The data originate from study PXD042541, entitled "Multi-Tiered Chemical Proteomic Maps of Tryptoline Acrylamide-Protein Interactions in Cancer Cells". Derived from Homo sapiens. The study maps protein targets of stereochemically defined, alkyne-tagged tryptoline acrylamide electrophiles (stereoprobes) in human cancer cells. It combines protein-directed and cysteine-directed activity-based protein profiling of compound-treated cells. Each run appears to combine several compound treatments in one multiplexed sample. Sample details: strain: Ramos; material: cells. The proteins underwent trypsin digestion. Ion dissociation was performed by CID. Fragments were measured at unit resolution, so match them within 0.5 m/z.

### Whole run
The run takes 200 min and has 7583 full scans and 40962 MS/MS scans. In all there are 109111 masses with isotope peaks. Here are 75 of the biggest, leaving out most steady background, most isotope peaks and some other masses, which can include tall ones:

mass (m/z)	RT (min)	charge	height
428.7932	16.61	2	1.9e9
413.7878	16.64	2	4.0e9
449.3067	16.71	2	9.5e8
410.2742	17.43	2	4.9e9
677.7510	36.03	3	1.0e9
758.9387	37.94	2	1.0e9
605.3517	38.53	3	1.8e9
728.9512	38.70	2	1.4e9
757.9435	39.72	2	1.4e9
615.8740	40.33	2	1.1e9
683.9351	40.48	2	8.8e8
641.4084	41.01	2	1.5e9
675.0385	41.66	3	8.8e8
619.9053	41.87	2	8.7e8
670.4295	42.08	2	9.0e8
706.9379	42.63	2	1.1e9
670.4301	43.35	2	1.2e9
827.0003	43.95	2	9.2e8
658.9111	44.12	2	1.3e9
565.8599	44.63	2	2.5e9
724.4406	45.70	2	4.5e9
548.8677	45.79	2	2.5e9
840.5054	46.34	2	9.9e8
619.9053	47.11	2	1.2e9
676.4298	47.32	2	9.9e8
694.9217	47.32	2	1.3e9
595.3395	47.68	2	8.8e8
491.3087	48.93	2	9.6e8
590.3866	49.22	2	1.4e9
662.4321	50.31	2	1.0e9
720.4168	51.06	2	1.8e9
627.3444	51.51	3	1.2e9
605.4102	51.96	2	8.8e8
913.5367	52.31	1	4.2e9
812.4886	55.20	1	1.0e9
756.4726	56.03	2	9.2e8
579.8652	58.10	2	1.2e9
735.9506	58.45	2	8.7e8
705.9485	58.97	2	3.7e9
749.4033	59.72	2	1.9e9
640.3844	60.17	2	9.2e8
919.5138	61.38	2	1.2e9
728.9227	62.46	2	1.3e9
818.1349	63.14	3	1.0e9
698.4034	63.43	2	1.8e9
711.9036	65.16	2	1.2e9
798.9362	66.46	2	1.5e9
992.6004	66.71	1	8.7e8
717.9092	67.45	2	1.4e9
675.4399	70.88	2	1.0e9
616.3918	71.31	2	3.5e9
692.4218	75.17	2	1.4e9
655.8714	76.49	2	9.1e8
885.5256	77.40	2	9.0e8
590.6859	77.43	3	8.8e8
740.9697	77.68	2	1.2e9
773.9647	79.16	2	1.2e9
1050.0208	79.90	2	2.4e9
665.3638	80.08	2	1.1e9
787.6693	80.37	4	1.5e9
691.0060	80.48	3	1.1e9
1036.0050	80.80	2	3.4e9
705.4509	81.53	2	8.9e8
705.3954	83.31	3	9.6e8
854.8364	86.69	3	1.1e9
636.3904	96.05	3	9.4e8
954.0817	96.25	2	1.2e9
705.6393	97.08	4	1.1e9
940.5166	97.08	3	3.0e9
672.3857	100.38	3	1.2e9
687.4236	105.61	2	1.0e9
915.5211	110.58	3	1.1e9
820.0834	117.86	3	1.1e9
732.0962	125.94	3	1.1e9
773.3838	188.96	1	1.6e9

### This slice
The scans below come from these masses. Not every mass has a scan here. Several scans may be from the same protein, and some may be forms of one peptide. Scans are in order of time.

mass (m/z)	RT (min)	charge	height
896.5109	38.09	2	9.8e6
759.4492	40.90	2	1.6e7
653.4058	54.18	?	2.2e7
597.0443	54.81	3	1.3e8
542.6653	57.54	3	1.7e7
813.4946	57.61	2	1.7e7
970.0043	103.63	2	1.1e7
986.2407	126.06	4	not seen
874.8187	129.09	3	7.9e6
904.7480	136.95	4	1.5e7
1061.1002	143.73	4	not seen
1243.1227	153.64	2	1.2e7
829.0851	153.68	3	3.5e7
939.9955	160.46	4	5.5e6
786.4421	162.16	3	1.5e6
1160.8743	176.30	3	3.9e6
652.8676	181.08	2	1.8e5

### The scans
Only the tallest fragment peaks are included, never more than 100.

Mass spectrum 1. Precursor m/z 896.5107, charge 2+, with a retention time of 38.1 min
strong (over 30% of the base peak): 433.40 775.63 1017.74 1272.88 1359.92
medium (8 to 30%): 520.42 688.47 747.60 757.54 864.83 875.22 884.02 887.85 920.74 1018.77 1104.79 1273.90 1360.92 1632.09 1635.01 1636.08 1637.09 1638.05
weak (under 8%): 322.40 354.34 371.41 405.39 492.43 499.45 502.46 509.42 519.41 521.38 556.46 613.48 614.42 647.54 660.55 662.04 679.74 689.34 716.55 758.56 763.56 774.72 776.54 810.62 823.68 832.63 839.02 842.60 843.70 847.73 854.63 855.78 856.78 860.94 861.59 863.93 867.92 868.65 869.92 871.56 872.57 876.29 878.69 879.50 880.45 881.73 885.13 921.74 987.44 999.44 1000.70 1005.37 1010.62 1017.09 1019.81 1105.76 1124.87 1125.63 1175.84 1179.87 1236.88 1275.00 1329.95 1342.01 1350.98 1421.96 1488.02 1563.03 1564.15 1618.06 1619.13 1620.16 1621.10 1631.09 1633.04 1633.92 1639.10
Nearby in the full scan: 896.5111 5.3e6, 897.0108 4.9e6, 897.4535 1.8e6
Matched peaks: 371.41 (y3 +PVR); 499.45 (y5 +GA); 556.46 (y6 +G); 613.48 (y7 +G); 823.68 (y9 +PL); 920.74 (y10 +P); 1017.74 (y11 +P); 1104.79 (y12 +S); 1175.84 (y13 +A); 1272.88 (y14 +P); 1359.92 (y15 +S); 433.40 (b1 +[+304.2071]-Q); 520.42 (b2 +S); 688.47 (b4 +PA); 775.63 (b5 +S); 872.57 (b6 +P); 1179.87 (b9 +PPL); 1236.88 (b10 +G); 1350.98 (b12 +GG); 1421.96 (b13 +A); 1618.06 (b15 +PV); 354.34 (y3-NH3); 1000.70 (y11-NH3); 757.54 (b5-H2O); 854.63 (b6-H2O); 405.39 (a1); 492.43 (a2); 660.55 (a4); 747.60 (a5); 887.85 (prec-H2O++); 521.38 (b2 iso1); 614.42 (y7 iso1); 689.34 (b4 iso1); 776.54 (b5 iso1); 855.78 (b6-H2O iso1); 921.74 (y10 iso1); 1018.77 (y11 iso1); 1105.76 (y12 iso1); 1273.90 (y14 iso1); 1360.92 (y15 iso1); 1619.13 (b15 iso1)
Best match: [+304.2071]-QSPASPPPLGGGAPVR (99%)
Protein: Protein scribble homolog (SCRIB, Q14160)

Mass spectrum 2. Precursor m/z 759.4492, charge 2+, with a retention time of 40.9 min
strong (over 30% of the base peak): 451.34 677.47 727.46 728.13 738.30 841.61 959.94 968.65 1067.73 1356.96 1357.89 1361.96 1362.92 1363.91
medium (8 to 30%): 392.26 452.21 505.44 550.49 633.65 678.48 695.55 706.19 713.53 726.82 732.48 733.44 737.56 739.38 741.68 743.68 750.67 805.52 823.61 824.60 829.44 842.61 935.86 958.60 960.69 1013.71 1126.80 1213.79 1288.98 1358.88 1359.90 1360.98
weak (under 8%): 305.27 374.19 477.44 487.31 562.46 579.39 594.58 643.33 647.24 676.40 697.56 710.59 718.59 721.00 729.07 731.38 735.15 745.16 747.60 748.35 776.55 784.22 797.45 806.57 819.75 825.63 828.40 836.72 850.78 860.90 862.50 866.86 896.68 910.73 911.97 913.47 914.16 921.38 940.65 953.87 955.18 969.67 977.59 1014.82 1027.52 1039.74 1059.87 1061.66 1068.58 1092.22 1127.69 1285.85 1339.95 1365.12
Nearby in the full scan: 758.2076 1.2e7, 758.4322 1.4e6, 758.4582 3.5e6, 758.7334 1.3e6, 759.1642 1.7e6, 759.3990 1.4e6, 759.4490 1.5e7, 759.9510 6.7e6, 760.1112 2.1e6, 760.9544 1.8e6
Matched peaks: 451.34 (y1 +K[+304.2071]); 550.49 (y2 +V); 713.53 (y3 +Y); 841.61 (y4 +Q); 1013.71 (y6 +GD); 1126.80 (y7 +L); 392.26 (b1 +[+304.2071]-S); 505.44 (b2 +L); 562.46 (b3 +G); 677.47 (b4 +D); 805.52 (b5 +Q); 968.65 (b6 +Y); 1067.73 (b7 +V); 695.55 (y3-H2O); 824.60 (y4-NH3); 487.31 (b2-H2O); 477.44 (a2); 750.67 (prec-H2O++); 452.21 (y1 iso1); 678.48 (b4 iso1); 806.57 (b5 iso1); 825.63 (y4-NH3 iso1); 842.61 (y4 iso1); 969.67 (b6 iso1); 1014.82 (y6 iso1); 1068.58 (b7 iso1); 1127.69 (y7 iso1)
Best match: [+304.2071]-SLGDQYVK[+304.2071] (99%)
Protein: Succinate dehydrogenase assembly factor 3, mitochondrial (SDHAF3, Q9NRP4)

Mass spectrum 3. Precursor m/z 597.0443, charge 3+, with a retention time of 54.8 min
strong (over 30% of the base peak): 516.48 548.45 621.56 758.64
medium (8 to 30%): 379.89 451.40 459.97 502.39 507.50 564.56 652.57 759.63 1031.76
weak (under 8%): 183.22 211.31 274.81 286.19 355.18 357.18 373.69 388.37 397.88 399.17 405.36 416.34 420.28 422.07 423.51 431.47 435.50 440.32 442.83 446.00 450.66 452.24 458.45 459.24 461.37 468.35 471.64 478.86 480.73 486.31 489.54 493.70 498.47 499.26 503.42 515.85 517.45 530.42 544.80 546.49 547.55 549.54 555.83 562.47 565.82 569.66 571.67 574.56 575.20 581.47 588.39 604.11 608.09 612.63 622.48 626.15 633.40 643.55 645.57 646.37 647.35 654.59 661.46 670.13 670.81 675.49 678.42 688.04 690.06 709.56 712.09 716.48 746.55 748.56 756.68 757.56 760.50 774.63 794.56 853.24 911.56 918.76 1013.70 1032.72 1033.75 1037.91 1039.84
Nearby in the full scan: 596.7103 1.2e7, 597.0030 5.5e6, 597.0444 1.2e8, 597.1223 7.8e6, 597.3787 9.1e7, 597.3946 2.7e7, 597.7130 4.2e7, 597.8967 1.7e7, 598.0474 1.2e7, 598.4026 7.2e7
Matched peaks: 451.40 (y1 +K[+304.2071]); 548.45 (y2 +P); 758.64 (y4 +PL); 379.89 (y4++); 652.57 (y6++ +LK[+304.2071]); 486.31 (b5); 1031.76 (b7 +LK[+304.2071]); 516.48 (b7++); 621.56 (b9++ +PL); 670.13 (b10++ +P); 183.22 (b2-H2O); 1013.70 (b7-H2O); 507.50 (b7-H2O++); 452.24 (y1 iso1); 549.54 (y2 iso1); 759.63 (y4 iso1); 1032.72 (b7 iso1)
Best match: EADGILK[+304.2071]PLPK[+304.2071] (99%)
Protein: Alanine--tRNA ligase, cytoplasmic (AARS1, P49588)

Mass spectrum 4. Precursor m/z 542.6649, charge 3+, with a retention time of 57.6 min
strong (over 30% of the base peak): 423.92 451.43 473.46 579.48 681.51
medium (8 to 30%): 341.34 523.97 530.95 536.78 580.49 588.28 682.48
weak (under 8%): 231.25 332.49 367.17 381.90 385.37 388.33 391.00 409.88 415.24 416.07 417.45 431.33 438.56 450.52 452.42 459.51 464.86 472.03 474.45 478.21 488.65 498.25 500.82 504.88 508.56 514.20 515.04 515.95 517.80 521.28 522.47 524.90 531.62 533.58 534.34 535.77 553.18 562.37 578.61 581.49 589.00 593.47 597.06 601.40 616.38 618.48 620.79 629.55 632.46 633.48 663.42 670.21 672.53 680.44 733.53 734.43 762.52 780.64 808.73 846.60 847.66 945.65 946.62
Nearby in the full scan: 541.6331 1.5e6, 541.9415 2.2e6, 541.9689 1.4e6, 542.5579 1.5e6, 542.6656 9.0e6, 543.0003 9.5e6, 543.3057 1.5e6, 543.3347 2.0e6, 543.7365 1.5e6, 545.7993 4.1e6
Matched peaks: 451.43 (y1 +K[+304.2071]); 580.49 (y2 +E); 681.51 (y3 +T); 341.34 (y3++); 780.64 (y4 +V); 391.00 (y4++); 733.53 (b4); 846.60 (b5 +L); 423.92 (b5++); 945.65 (b6 +V); 473.46 (b6++); 523.97 (b7++ +T); 588.28 (b8++ +E); 663.42 (y3-H2O); 762.52 (y4-H2O); 579.48 (b8-H2O++); 536.78 (prec-H2O+++); 452.42 (y1 iso1); 581.49 (y2 iso1); 682.48 (y3 iso1); 734.43 (b4 iso1); 847.66 (b5 iso1); 946.62 (b6 iso1)
Best match: [+304.2071]-SINNLVTEK[+304.2071] (99%)
Protein: Isoform 2 of SWI/SNF-related matrix-associated actin-dependent regulator of chromatin subfamily A containing DEAD/H box 1 (SMARCAD1, Q9H4L7-2)

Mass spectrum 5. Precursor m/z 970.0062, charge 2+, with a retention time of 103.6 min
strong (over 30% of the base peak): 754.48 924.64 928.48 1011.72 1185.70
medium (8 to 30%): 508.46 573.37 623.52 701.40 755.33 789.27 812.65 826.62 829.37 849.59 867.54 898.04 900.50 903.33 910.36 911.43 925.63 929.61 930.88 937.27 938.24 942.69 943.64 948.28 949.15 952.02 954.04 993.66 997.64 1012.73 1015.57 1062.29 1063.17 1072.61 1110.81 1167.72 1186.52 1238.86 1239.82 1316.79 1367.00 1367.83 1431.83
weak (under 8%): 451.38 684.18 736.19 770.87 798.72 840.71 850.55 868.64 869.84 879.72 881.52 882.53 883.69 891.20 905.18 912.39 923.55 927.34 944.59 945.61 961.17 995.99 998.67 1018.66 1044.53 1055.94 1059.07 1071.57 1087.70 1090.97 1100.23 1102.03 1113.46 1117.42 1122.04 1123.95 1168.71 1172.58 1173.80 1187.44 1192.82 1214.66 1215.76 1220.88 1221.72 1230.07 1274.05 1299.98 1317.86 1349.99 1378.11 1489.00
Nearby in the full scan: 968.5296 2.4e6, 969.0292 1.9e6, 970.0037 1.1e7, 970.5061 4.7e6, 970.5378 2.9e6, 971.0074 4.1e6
Matched peaks: 451.38 (y1 +K[+304.2071]); 508.46 (y2 +G); 623.52 (y3 +D); 754.48 (y4 +M); 867.54 (y5 +L); 924.64 (y6 +G); 1011.72 (y7 +S); 1110.81 (y8 +V); 1238.86 (y9 +Q); 1367.00 (y10 +Q); 826.62 (y12++ +WV); 891.20 (y13++ +E); 573.37 (b5); 701.40 (b6 +Q); 829.37 (b7 +Q); 928.48 (b8 +V); 1015.57 (b9 +S); 1072.61 (b10 +G); 1185.70 (b11 +L); 1316.79 (b12 +M); 1431.83 (b13 +D); 849.59 (y5-H2O); 993.66 (y7-H2O); 1220.88 (y9-H2O); 1221.72 (y9-NH3); 997.64 (b9-H2O); 1167.72 (b11-H2O); 961.17 (prec-H2O++); 755.33 (y4 iso1); 925.63 (y6 iso1); 929.61 (b8 iso1); 1012.73 (y7 iso1); 1186.52 (b11 iso1); 1239.82 (y9 iso1); 1317.86 (b12 iso1); 1367.83 (y10 iso1)
Best match: ASEWVQQVSGLMDGK[+304.2071] (99%)
Protein: Alanine--tRNA ligase, cytoplasmic (AARS1, P49588)

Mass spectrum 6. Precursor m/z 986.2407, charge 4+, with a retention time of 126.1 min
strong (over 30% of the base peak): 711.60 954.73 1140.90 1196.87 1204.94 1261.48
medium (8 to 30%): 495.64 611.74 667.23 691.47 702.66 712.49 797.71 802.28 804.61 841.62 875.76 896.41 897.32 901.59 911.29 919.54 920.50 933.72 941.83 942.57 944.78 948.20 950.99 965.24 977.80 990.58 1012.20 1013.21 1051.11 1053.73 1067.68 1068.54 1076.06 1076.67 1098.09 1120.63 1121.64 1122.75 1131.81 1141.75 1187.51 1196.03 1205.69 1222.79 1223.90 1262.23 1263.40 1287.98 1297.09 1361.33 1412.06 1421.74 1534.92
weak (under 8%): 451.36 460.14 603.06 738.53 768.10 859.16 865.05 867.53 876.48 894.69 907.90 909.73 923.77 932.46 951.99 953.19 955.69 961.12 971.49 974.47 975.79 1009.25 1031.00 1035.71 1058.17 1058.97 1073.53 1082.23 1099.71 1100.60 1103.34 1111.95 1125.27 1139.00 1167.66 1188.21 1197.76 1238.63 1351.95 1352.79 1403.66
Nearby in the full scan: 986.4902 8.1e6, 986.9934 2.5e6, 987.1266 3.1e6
Matched peaks: 1167.66 (y11); 1238.63 (y12 +A); 875.76 (y17++); 911.29 (y18++ +A); 954.73 (y19++ +S); 1012.20 (y20++ +D); 1076.06 (y21++ +Q); 1140.90 (y22++ +E); 1204.94 (y23++ +Q); 1261.48 (y24++ +L); 1297.09 (y25++ +A); 691.47 (b3 +[+304.2071]-QEE); 804.61 (b4 +L); 919.54 (b5 +D); 990.58 (b6 +A); 1121.64 (b7 +M); 1222.79 (b8 +T); 1421.74 (b10 +QA); 711.60 (b10++); 1534.92 (b11 +L); 1403.66 (b10-H2O); 920.50 (b5 iso1); 1122.75 (b7 iso1); 1223.90 (b8 iso1)
Best match: [+304.2071]-QEELDAMTQALQEQDSAFGAVHAQMHAAVGQLGR (99%)
Protein: Protein PML (PML, P29590)

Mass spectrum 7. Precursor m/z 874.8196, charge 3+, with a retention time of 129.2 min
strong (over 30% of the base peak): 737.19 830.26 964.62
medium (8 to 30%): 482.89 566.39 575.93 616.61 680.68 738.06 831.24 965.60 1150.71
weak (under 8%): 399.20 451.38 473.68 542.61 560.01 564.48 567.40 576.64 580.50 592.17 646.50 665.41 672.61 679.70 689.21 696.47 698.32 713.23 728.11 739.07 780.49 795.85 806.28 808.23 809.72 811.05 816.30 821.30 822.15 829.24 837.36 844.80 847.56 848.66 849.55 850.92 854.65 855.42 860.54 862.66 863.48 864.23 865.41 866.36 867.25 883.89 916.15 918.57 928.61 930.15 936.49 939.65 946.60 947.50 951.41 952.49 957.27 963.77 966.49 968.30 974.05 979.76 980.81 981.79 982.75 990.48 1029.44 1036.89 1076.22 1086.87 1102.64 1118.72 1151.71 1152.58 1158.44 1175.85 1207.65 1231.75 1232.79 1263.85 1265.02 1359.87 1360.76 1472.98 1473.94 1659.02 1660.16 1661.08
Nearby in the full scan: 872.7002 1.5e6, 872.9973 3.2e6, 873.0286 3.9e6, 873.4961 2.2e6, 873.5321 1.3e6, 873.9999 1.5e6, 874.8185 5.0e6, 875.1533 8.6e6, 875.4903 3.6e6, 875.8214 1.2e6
Matched peaks: 451.38 (y1 +K[+304.2071]); 566.39 (y2 +D); 665.41 (y3 +V); 780.49 (y4 +D); 964.62 (y6 +PS); 482.89 (y6++); 1150.71 (y7 +W); 575.93 (y7++); 1263.85 (y8 +L); 696.47 (y9++ +Q); 646.50 (b3 +[+304.2071]-VEL); 862.66 (b5 +SE); 1231.75 (b8 +QQL); 616.61 (b8++); 1359.87 (b9 +Q); 680.68 (b9++); 1472.98 (b10 +L); 737.19 (b10++); 1659.02 (b11 +W); 830.26 (b11++); 1086.87 (b16++); 946.60 (y6-H2O); 728.11 (b10-H2O++); 567.40 (y2 iso1); 863.48 (b5 iso1); 947.50 (y6-H2O iso1); 965.60 (y6 iso1); 1151.71 (y7 iso1); 1232.79 (b8 iso1); 1265.02 (y8 iso1); 1360.76 (b9 iso1); 1473.94 (b10 iso1)
Best match: [+304.2071]-VELSEQQLQLWPSDVDK[+304.2071] (99%)
Protein: 2',3'-cyclic-nucleotide 3'-phosphodiesterase (CNP, P09543)

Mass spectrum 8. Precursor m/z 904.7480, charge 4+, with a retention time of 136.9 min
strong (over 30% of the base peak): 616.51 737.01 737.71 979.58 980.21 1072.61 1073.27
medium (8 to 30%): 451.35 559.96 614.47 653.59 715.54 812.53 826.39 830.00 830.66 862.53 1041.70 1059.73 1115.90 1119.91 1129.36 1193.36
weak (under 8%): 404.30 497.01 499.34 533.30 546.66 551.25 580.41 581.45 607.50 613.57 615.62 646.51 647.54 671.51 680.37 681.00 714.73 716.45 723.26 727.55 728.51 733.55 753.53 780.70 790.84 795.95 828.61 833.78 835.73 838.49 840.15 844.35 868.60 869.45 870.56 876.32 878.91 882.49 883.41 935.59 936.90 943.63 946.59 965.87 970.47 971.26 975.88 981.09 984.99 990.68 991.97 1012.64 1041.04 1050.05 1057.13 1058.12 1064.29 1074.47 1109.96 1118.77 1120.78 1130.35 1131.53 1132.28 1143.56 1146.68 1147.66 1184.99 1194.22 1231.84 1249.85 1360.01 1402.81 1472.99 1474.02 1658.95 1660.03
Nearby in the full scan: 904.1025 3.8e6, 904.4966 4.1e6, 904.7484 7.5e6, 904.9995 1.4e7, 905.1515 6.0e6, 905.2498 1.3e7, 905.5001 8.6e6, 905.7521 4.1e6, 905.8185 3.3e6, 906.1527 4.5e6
Relative to scan 7, the neutral mass is about 993.53 Da heavier. Shared peaks include that scan's b3, b5, b8, b8++, b10 and b10++. Moved by the same mass, divided by the ion's charge: scan 7's y7++ to 1072.61 (y16++ here), y9++ to 1193.36 (y18++ here).
Matched peaks: 499.34 (y4); 614.47 (y5 +D); 812.53 (y7 +PT); 1012.64 (y9 +LS); 653.59 (y15+++); 1072.61 (y16++ +W); 1129.36 (y17++ +L); 1193.36 (y18++ +Q); 1249.85 (y19++ +L); 404.30 (b1 +[+304.2071]-V); 646.51 (b3 +EL); 733.55 (b4 +S); 862.53 (b5 +E); 990.68 (b6 +Q); 1118.77 (b7 +Q); 559.96 (b7++); 1231.84 (b8 +L); 616.51 (b8++); 1472.99 (b10 +QL); 737.01 (b10++); 715.54 (y6 or b4-H2O); 830.00 (y12++ or b11++); 979.58 (y15++ or b14++); 615.62 (y5 iso1); 647.54 (b3 iso1); 1474.02 (b10 iso1)
Best match: [+304.2071]-VELSEQQLQLWPSDVDK[+304.2071]LSPTDNLPR (99%)
Protein: 2',3'-cyclic-nucleotide 3'-phosphodiesterase (CNP, P09543)

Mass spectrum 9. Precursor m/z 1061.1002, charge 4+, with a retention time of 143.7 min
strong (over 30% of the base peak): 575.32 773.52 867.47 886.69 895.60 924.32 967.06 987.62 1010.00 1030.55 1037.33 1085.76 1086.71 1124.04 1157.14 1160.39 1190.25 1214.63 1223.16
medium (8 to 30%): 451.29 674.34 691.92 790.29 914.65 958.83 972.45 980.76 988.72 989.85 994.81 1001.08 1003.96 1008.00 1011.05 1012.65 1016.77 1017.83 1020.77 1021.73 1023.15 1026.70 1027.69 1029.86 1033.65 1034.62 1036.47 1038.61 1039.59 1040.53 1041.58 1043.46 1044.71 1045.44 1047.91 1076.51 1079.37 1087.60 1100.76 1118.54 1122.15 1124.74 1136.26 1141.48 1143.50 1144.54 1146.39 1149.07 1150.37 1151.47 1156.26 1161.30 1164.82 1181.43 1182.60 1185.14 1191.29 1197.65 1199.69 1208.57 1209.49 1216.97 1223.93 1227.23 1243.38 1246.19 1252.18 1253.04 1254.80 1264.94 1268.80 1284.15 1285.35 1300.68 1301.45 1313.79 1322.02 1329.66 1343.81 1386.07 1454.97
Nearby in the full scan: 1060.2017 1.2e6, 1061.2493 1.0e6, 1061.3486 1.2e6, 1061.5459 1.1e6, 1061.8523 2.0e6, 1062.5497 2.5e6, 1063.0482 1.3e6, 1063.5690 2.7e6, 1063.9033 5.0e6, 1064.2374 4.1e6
Matched peaks: 575.32 (y5); 674.34 (y6 +V); 773.52 (y7 +V); 987.62 (y9 +DV); 1100.76 (y10 +L); 1214.63 (y11 +N); 1343.81 (y12 +E); 1036.47 (y19++); 980.76 (b9++); 1150.37 (b12++ +IPE); 1243.38 (b14++ +SV); 1300.68 (b15++ +D); 886.69 (b16+++ +G); 1386.07 (b17++ +L); 924.32 (b17+++); 967.06 (b18+++ +Q); 1010.00 (b19+++ +E); 1124.04 (b22+++ +NLD); 1157.14 (b23+++ +V); 1190.25 (b24+++ +V); 1223.16 (b25+++ +V); 988.72 (y9 iso1)
Best match: [+304.2071]-K[+304.2071]YNK[+304.2071]PSETVIPESVDGLQENLDVVVSLAER (99%)
Protein: Cell division cycle protein 16 homolog (CDC16, Q13042)

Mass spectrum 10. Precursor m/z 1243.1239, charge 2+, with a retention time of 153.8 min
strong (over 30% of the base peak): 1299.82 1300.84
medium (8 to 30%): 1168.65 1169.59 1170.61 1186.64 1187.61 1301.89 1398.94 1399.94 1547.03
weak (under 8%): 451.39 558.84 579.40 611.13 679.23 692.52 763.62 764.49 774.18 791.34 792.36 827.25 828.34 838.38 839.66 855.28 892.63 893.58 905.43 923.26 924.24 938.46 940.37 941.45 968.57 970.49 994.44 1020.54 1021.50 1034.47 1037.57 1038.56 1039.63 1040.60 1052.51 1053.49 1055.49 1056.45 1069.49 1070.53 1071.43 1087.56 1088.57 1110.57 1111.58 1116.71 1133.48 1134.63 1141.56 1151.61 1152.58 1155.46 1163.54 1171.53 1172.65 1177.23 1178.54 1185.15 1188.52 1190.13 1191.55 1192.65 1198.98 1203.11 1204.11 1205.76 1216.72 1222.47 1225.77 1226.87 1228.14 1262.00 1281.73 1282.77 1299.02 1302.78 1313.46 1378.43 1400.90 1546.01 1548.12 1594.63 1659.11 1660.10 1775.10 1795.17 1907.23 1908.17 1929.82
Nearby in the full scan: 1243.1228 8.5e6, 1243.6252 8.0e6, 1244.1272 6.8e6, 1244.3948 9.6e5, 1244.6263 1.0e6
Matched peaks: 451.39 (y1 +K[+304.2071]); 579.40 (y2 +Q); 763.62 (y4 +AI); 892.63 (y5 +E); 1039.63 (y6 +F); 1299.82 (y8 +PY); 1398.94 (y9 +V); 1546.01 (y10 +F); 940.37 (b8); 1087.56 (b9 +F); 1186.64 (b10 +V); 1069.49 (b9-H2O); 1070.53 (b9-NH3); 1169.59 (b10-NH3); 1168.65 (b10-H2O or y17-H2O++); 764.49 (y4 iso1); 893.58 (y5 iso1); 941.45 (b8 iso1); 1040.60 (y6 iso1); 1071.43 (b9-NH3 iso1); 1088.57 (b9 iso1); 1170.61 (b10-NH3 iso1); 1187.61 (b10 iso1); 1399.94 (y9 iso1)
Best match: MSNYDTDLFVPYFEAIQK[+304.2071] (99%)
Protein: Alanine--tRNA ligase, cytoplasmic (AARS1, P49588)

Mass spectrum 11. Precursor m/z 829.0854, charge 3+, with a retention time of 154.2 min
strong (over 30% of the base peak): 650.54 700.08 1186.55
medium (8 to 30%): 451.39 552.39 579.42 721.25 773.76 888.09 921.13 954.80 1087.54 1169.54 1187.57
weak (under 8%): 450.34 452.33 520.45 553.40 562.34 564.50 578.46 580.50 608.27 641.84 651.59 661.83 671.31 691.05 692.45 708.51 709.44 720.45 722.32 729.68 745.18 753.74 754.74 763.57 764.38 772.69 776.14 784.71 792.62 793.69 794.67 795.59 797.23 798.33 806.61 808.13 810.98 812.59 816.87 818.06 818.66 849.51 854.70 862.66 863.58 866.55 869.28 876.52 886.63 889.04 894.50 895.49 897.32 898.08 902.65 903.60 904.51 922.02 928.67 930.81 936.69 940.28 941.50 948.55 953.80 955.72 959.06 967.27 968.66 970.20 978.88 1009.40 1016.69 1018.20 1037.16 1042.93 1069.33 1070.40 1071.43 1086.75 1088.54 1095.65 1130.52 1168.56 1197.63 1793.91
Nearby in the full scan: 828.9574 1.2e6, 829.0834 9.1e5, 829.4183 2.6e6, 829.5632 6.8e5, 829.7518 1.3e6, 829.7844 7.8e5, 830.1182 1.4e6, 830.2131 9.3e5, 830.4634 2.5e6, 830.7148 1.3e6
The same neutral mass as scan 10, at another charge and at about the same time. Shared peaks include that scan's b9, b10, y1, y2 and y4.
Matched peaks: 451.39 (y1 +K[+304.2071]); 579.42 (y2 +Q); 692.45 (y3 +I); 763.57 (y4 +A); 650.54 (y8++); 700.08 (y9++ +V); 773.76 (y10++ +F); 1087.54 (b9); 1186.55 (b10 +V); 1793.91 (b15); 1169.54 (b10-NH3); 452.33 (y1 iso1); 580.50 (y2 iso1); 1088.54 (b9 iso1); 1187.57 (b10 iso1)
Best match: MSNYDTDLFVPYFEAIQK[+304.2071] (90%)
Protein: Alanine--tRNA ligase, cytoplasmic (AARS1, P49588)

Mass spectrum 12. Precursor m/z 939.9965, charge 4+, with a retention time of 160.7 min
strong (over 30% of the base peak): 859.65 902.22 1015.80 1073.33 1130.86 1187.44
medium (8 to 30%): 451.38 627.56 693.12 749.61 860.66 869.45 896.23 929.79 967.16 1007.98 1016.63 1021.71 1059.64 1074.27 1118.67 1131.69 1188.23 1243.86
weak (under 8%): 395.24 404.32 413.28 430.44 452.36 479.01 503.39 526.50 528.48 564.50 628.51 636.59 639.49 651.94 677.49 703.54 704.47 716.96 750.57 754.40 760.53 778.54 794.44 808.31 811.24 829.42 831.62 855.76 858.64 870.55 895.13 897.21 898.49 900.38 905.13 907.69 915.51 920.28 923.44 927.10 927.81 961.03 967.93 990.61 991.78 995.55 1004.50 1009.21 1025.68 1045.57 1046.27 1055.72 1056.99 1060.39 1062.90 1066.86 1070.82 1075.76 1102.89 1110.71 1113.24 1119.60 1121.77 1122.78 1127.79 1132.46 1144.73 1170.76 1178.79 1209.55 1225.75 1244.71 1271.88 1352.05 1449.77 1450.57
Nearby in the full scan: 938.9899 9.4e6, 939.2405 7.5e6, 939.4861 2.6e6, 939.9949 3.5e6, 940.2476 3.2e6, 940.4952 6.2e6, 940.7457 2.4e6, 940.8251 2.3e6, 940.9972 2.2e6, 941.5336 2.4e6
Matched peaks: 967.16 (y19++); 1015.80 (y20++ +P); 1073.33 (y21++ +D); 1130.86 (y22++ +D); 1187.44 (y23++ +L); 1243.86 (y24++ +L); 1449.77 (y28++); 1118.67 (y33+++); 404.32 (b1 +[+304.2071]-V); 503.39 (b2 +V); 703.54 (b4 +SI); 760.53 (b5 +G); 859.65 (b6 +V); 1055.72 (b8 +PV); 1271.88 (b10 +SE); 693.12 (b11++ +L); 749.61 (b12++ +L); 704.47 (b4 iso1); 860.66 (b6 iso1)
Best match: [+304.2071]-VVSIGVPVSELLDDPSGPAGSLTSVEFC[+57.0215]GGTHLR (99%)
Protein: Alanine--tRNA ligase, cytoplasmic (AARS1, P49588)

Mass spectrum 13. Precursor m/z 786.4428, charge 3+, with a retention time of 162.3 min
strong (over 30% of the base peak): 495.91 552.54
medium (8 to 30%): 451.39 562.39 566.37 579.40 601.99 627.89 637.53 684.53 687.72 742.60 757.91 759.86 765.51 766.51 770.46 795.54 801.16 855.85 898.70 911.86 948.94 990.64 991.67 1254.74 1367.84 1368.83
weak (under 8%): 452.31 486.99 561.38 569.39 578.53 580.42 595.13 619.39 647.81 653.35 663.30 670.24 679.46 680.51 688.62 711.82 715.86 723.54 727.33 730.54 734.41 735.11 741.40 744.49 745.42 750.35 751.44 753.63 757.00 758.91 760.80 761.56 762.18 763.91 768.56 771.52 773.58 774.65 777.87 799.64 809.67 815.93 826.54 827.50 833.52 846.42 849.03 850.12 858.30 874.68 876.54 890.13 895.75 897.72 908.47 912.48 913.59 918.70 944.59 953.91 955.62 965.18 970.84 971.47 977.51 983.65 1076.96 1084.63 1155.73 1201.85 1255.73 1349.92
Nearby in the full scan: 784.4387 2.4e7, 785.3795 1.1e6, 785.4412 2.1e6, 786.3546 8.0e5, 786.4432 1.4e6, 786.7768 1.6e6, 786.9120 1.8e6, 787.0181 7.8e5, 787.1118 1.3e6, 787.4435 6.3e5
Matched peaks: 451.39 (y1 +K[+304.2071]); 579.40 (y2 +Q); 765.51 (y3 +W); 990.64 (y5 +PQ); 495.91 (y5++); 552.54 (y6++ +I); 601.99 (y7++ +V); 637.53 (y8++ +A); 965.18 (y15++); 912.48 (b9); 983.65 (b10 +A); 1084.63 (b11 +T); 1155.73 (b12 +A); 1254.74 (b13 +V); 627.89 (b13++); 1367.84 (b14 +I); 684.53 (b14++); 561.38 (y2-H2O); 562.39 (y2-NH3); 876.54 (y4-NH3); 452.31 (y1 iso1); 580.42 (y2 iso1); 766.51 (y3 iso1); 913.59 (b9 iso1); 991.67 (y5 iso1); 1255.73 (b13 iso1); 1368.83 (b14 iso1)
Best match: EIADLGEALATAVIPQWQK[+304.2071] (99%)
Protein: Alanine--tRNA ligase, cytoplasmic (AARS1, P49588)

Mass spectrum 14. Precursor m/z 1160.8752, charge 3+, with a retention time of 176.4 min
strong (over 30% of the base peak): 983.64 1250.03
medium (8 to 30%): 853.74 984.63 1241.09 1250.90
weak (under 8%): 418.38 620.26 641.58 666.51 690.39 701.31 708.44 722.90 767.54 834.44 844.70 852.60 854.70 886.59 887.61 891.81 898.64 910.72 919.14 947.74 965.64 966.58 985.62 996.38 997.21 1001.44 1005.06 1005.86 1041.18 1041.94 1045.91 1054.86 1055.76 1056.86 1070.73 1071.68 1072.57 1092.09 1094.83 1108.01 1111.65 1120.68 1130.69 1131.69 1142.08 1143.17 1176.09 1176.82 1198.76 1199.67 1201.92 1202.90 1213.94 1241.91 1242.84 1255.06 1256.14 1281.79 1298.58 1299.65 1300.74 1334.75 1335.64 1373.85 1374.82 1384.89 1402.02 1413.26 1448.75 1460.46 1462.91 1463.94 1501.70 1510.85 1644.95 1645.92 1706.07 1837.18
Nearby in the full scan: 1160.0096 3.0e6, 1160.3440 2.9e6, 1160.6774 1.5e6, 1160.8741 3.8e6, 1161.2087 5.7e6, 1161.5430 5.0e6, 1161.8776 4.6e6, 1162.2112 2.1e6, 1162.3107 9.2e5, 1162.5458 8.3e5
Matched peaks: 886.59 (y8); 983.64 (y9 +P); 1130.69 (y10 +F); 1373.85 (y12 +DQ); 898.64 (b5); 1070.73 (b7 +GD); 1198.76 (b8 +Q); 1462.91 (b10 +TY); 853.74 (b12++ +NE); 1054.86 (b16++); 1250.03 (b19++ +DQF); 965.64 (y9-H2O); 887.61 (y8 iso1); 966.58 (y9-H2O iso1); 984.63 (y9 iso1); 1071.68 (b7 iso1); 1131.69 (y10 iso1); 1374.82 (y12 iso1); 1463.94 (b10 iso1)
Best match: [+304.2071]-LTFTMGDQTYNEMGDVDQFPPPETWGSL (99%)
Protein: ADP-ribosylation factor-binding protein GGA1 (GGA1, Q9UJY5)

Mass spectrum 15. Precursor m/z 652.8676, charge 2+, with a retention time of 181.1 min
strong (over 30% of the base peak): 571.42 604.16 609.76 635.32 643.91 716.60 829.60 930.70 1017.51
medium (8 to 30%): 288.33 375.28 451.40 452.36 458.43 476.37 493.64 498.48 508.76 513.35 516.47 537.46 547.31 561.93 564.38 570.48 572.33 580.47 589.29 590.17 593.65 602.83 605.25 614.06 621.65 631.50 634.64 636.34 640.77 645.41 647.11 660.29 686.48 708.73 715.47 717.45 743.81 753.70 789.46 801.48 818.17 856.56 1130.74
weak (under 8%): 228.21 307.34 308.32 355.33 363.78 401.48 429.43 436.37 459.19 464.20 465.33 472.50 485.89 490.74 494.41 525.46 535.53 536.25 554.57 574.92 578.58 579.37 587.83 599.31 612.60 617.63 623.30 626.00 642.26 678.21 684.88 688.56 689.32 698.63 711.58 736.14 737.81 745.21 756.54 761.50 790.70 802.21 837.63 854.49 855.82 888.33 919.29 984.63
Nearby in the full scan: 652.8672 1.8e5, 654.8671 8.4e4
Matched peaks: none made
Best match: unknown

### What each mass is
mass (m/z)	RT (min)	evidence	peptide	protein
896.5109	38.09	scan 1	[+304.2071]-QSPASPPPLGGGAPVR	SCRIB
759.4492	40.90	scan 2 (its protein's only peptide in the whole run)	[+304.2071]-SLGDQYVK[+304.2071]	SDHAF3 (rests on one peptide)
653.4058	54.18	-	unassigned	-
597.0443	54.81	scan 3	EADGILK[+304.2071]PLPK[+304.2071]	AARS1
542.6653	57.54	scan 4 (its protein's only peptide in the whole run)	[+304.2071]-SINNLVTEK[+304.2071]	SMARCAD1 (rests on one peptide)
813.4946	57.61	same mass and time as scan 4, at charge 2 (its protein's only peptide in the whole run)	[+304.2071]-SINNLVTEK[+304.2071]	SMARCAD1 (rests on one peptide)
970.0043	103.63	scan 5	ASEWVQQVSGLMDGK[+304.2071]	AARS1
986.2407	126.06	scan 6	[+304.2071]-QEELDAMTQALQEQDSAFGAVHAQMHAAVGQLGR	PML
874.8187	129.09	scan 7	[+304.2071]-VELSEQQLQLWPSDVDK[+304.2071]	CNP
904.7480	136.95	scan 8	[+304.2071]-VELSEQQLQLWPSDVDK[+304.2071]LSPTDNLPR	CNP
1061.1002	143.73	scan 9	[+304.2071]-K[+304.2071]YNK[+304.2071]PSETVIPESVDGLQENLDVVVSLAER	CDC16
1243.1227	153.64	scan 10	MSNYDTDLFVPYFEAIQK[+304.2071]	AARS1
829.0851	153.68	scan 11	MSNYDTDLFVPYFEAIQK[+304.2071]	AARS1
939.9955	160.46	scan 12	[+304.2071]-VVSIGVPVSELLDDPSGPAGSLTSVEFC[+57.0215]GGTHLR	AARS1
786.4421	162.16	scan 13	EIADLGEALATAVIPQWQK[+304.2071]	AARS1
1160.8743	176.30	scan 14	[+304.2071]-LTFTMGDQTYNEMGDVDQFPPPETWGSL	GGA1
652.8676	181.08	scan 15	unassigned	-

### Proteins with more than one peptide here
- Scans 3, 5, 10, 11, 12 and 13: 5 peptides of Alanine--tRNA ligase, cytoplasmic (AARS1, P49588). These scans cover residues 225-235, 255-272, 696-729, 794-812 and 916-930 of its 968 residues.
- Scans 7 and 8: 2 peptides of 2',3'-cyclic-nucleotide 3'-phosphodiesterase (CNP, P09543). These scans cover residues 300-325 of its 421 residues.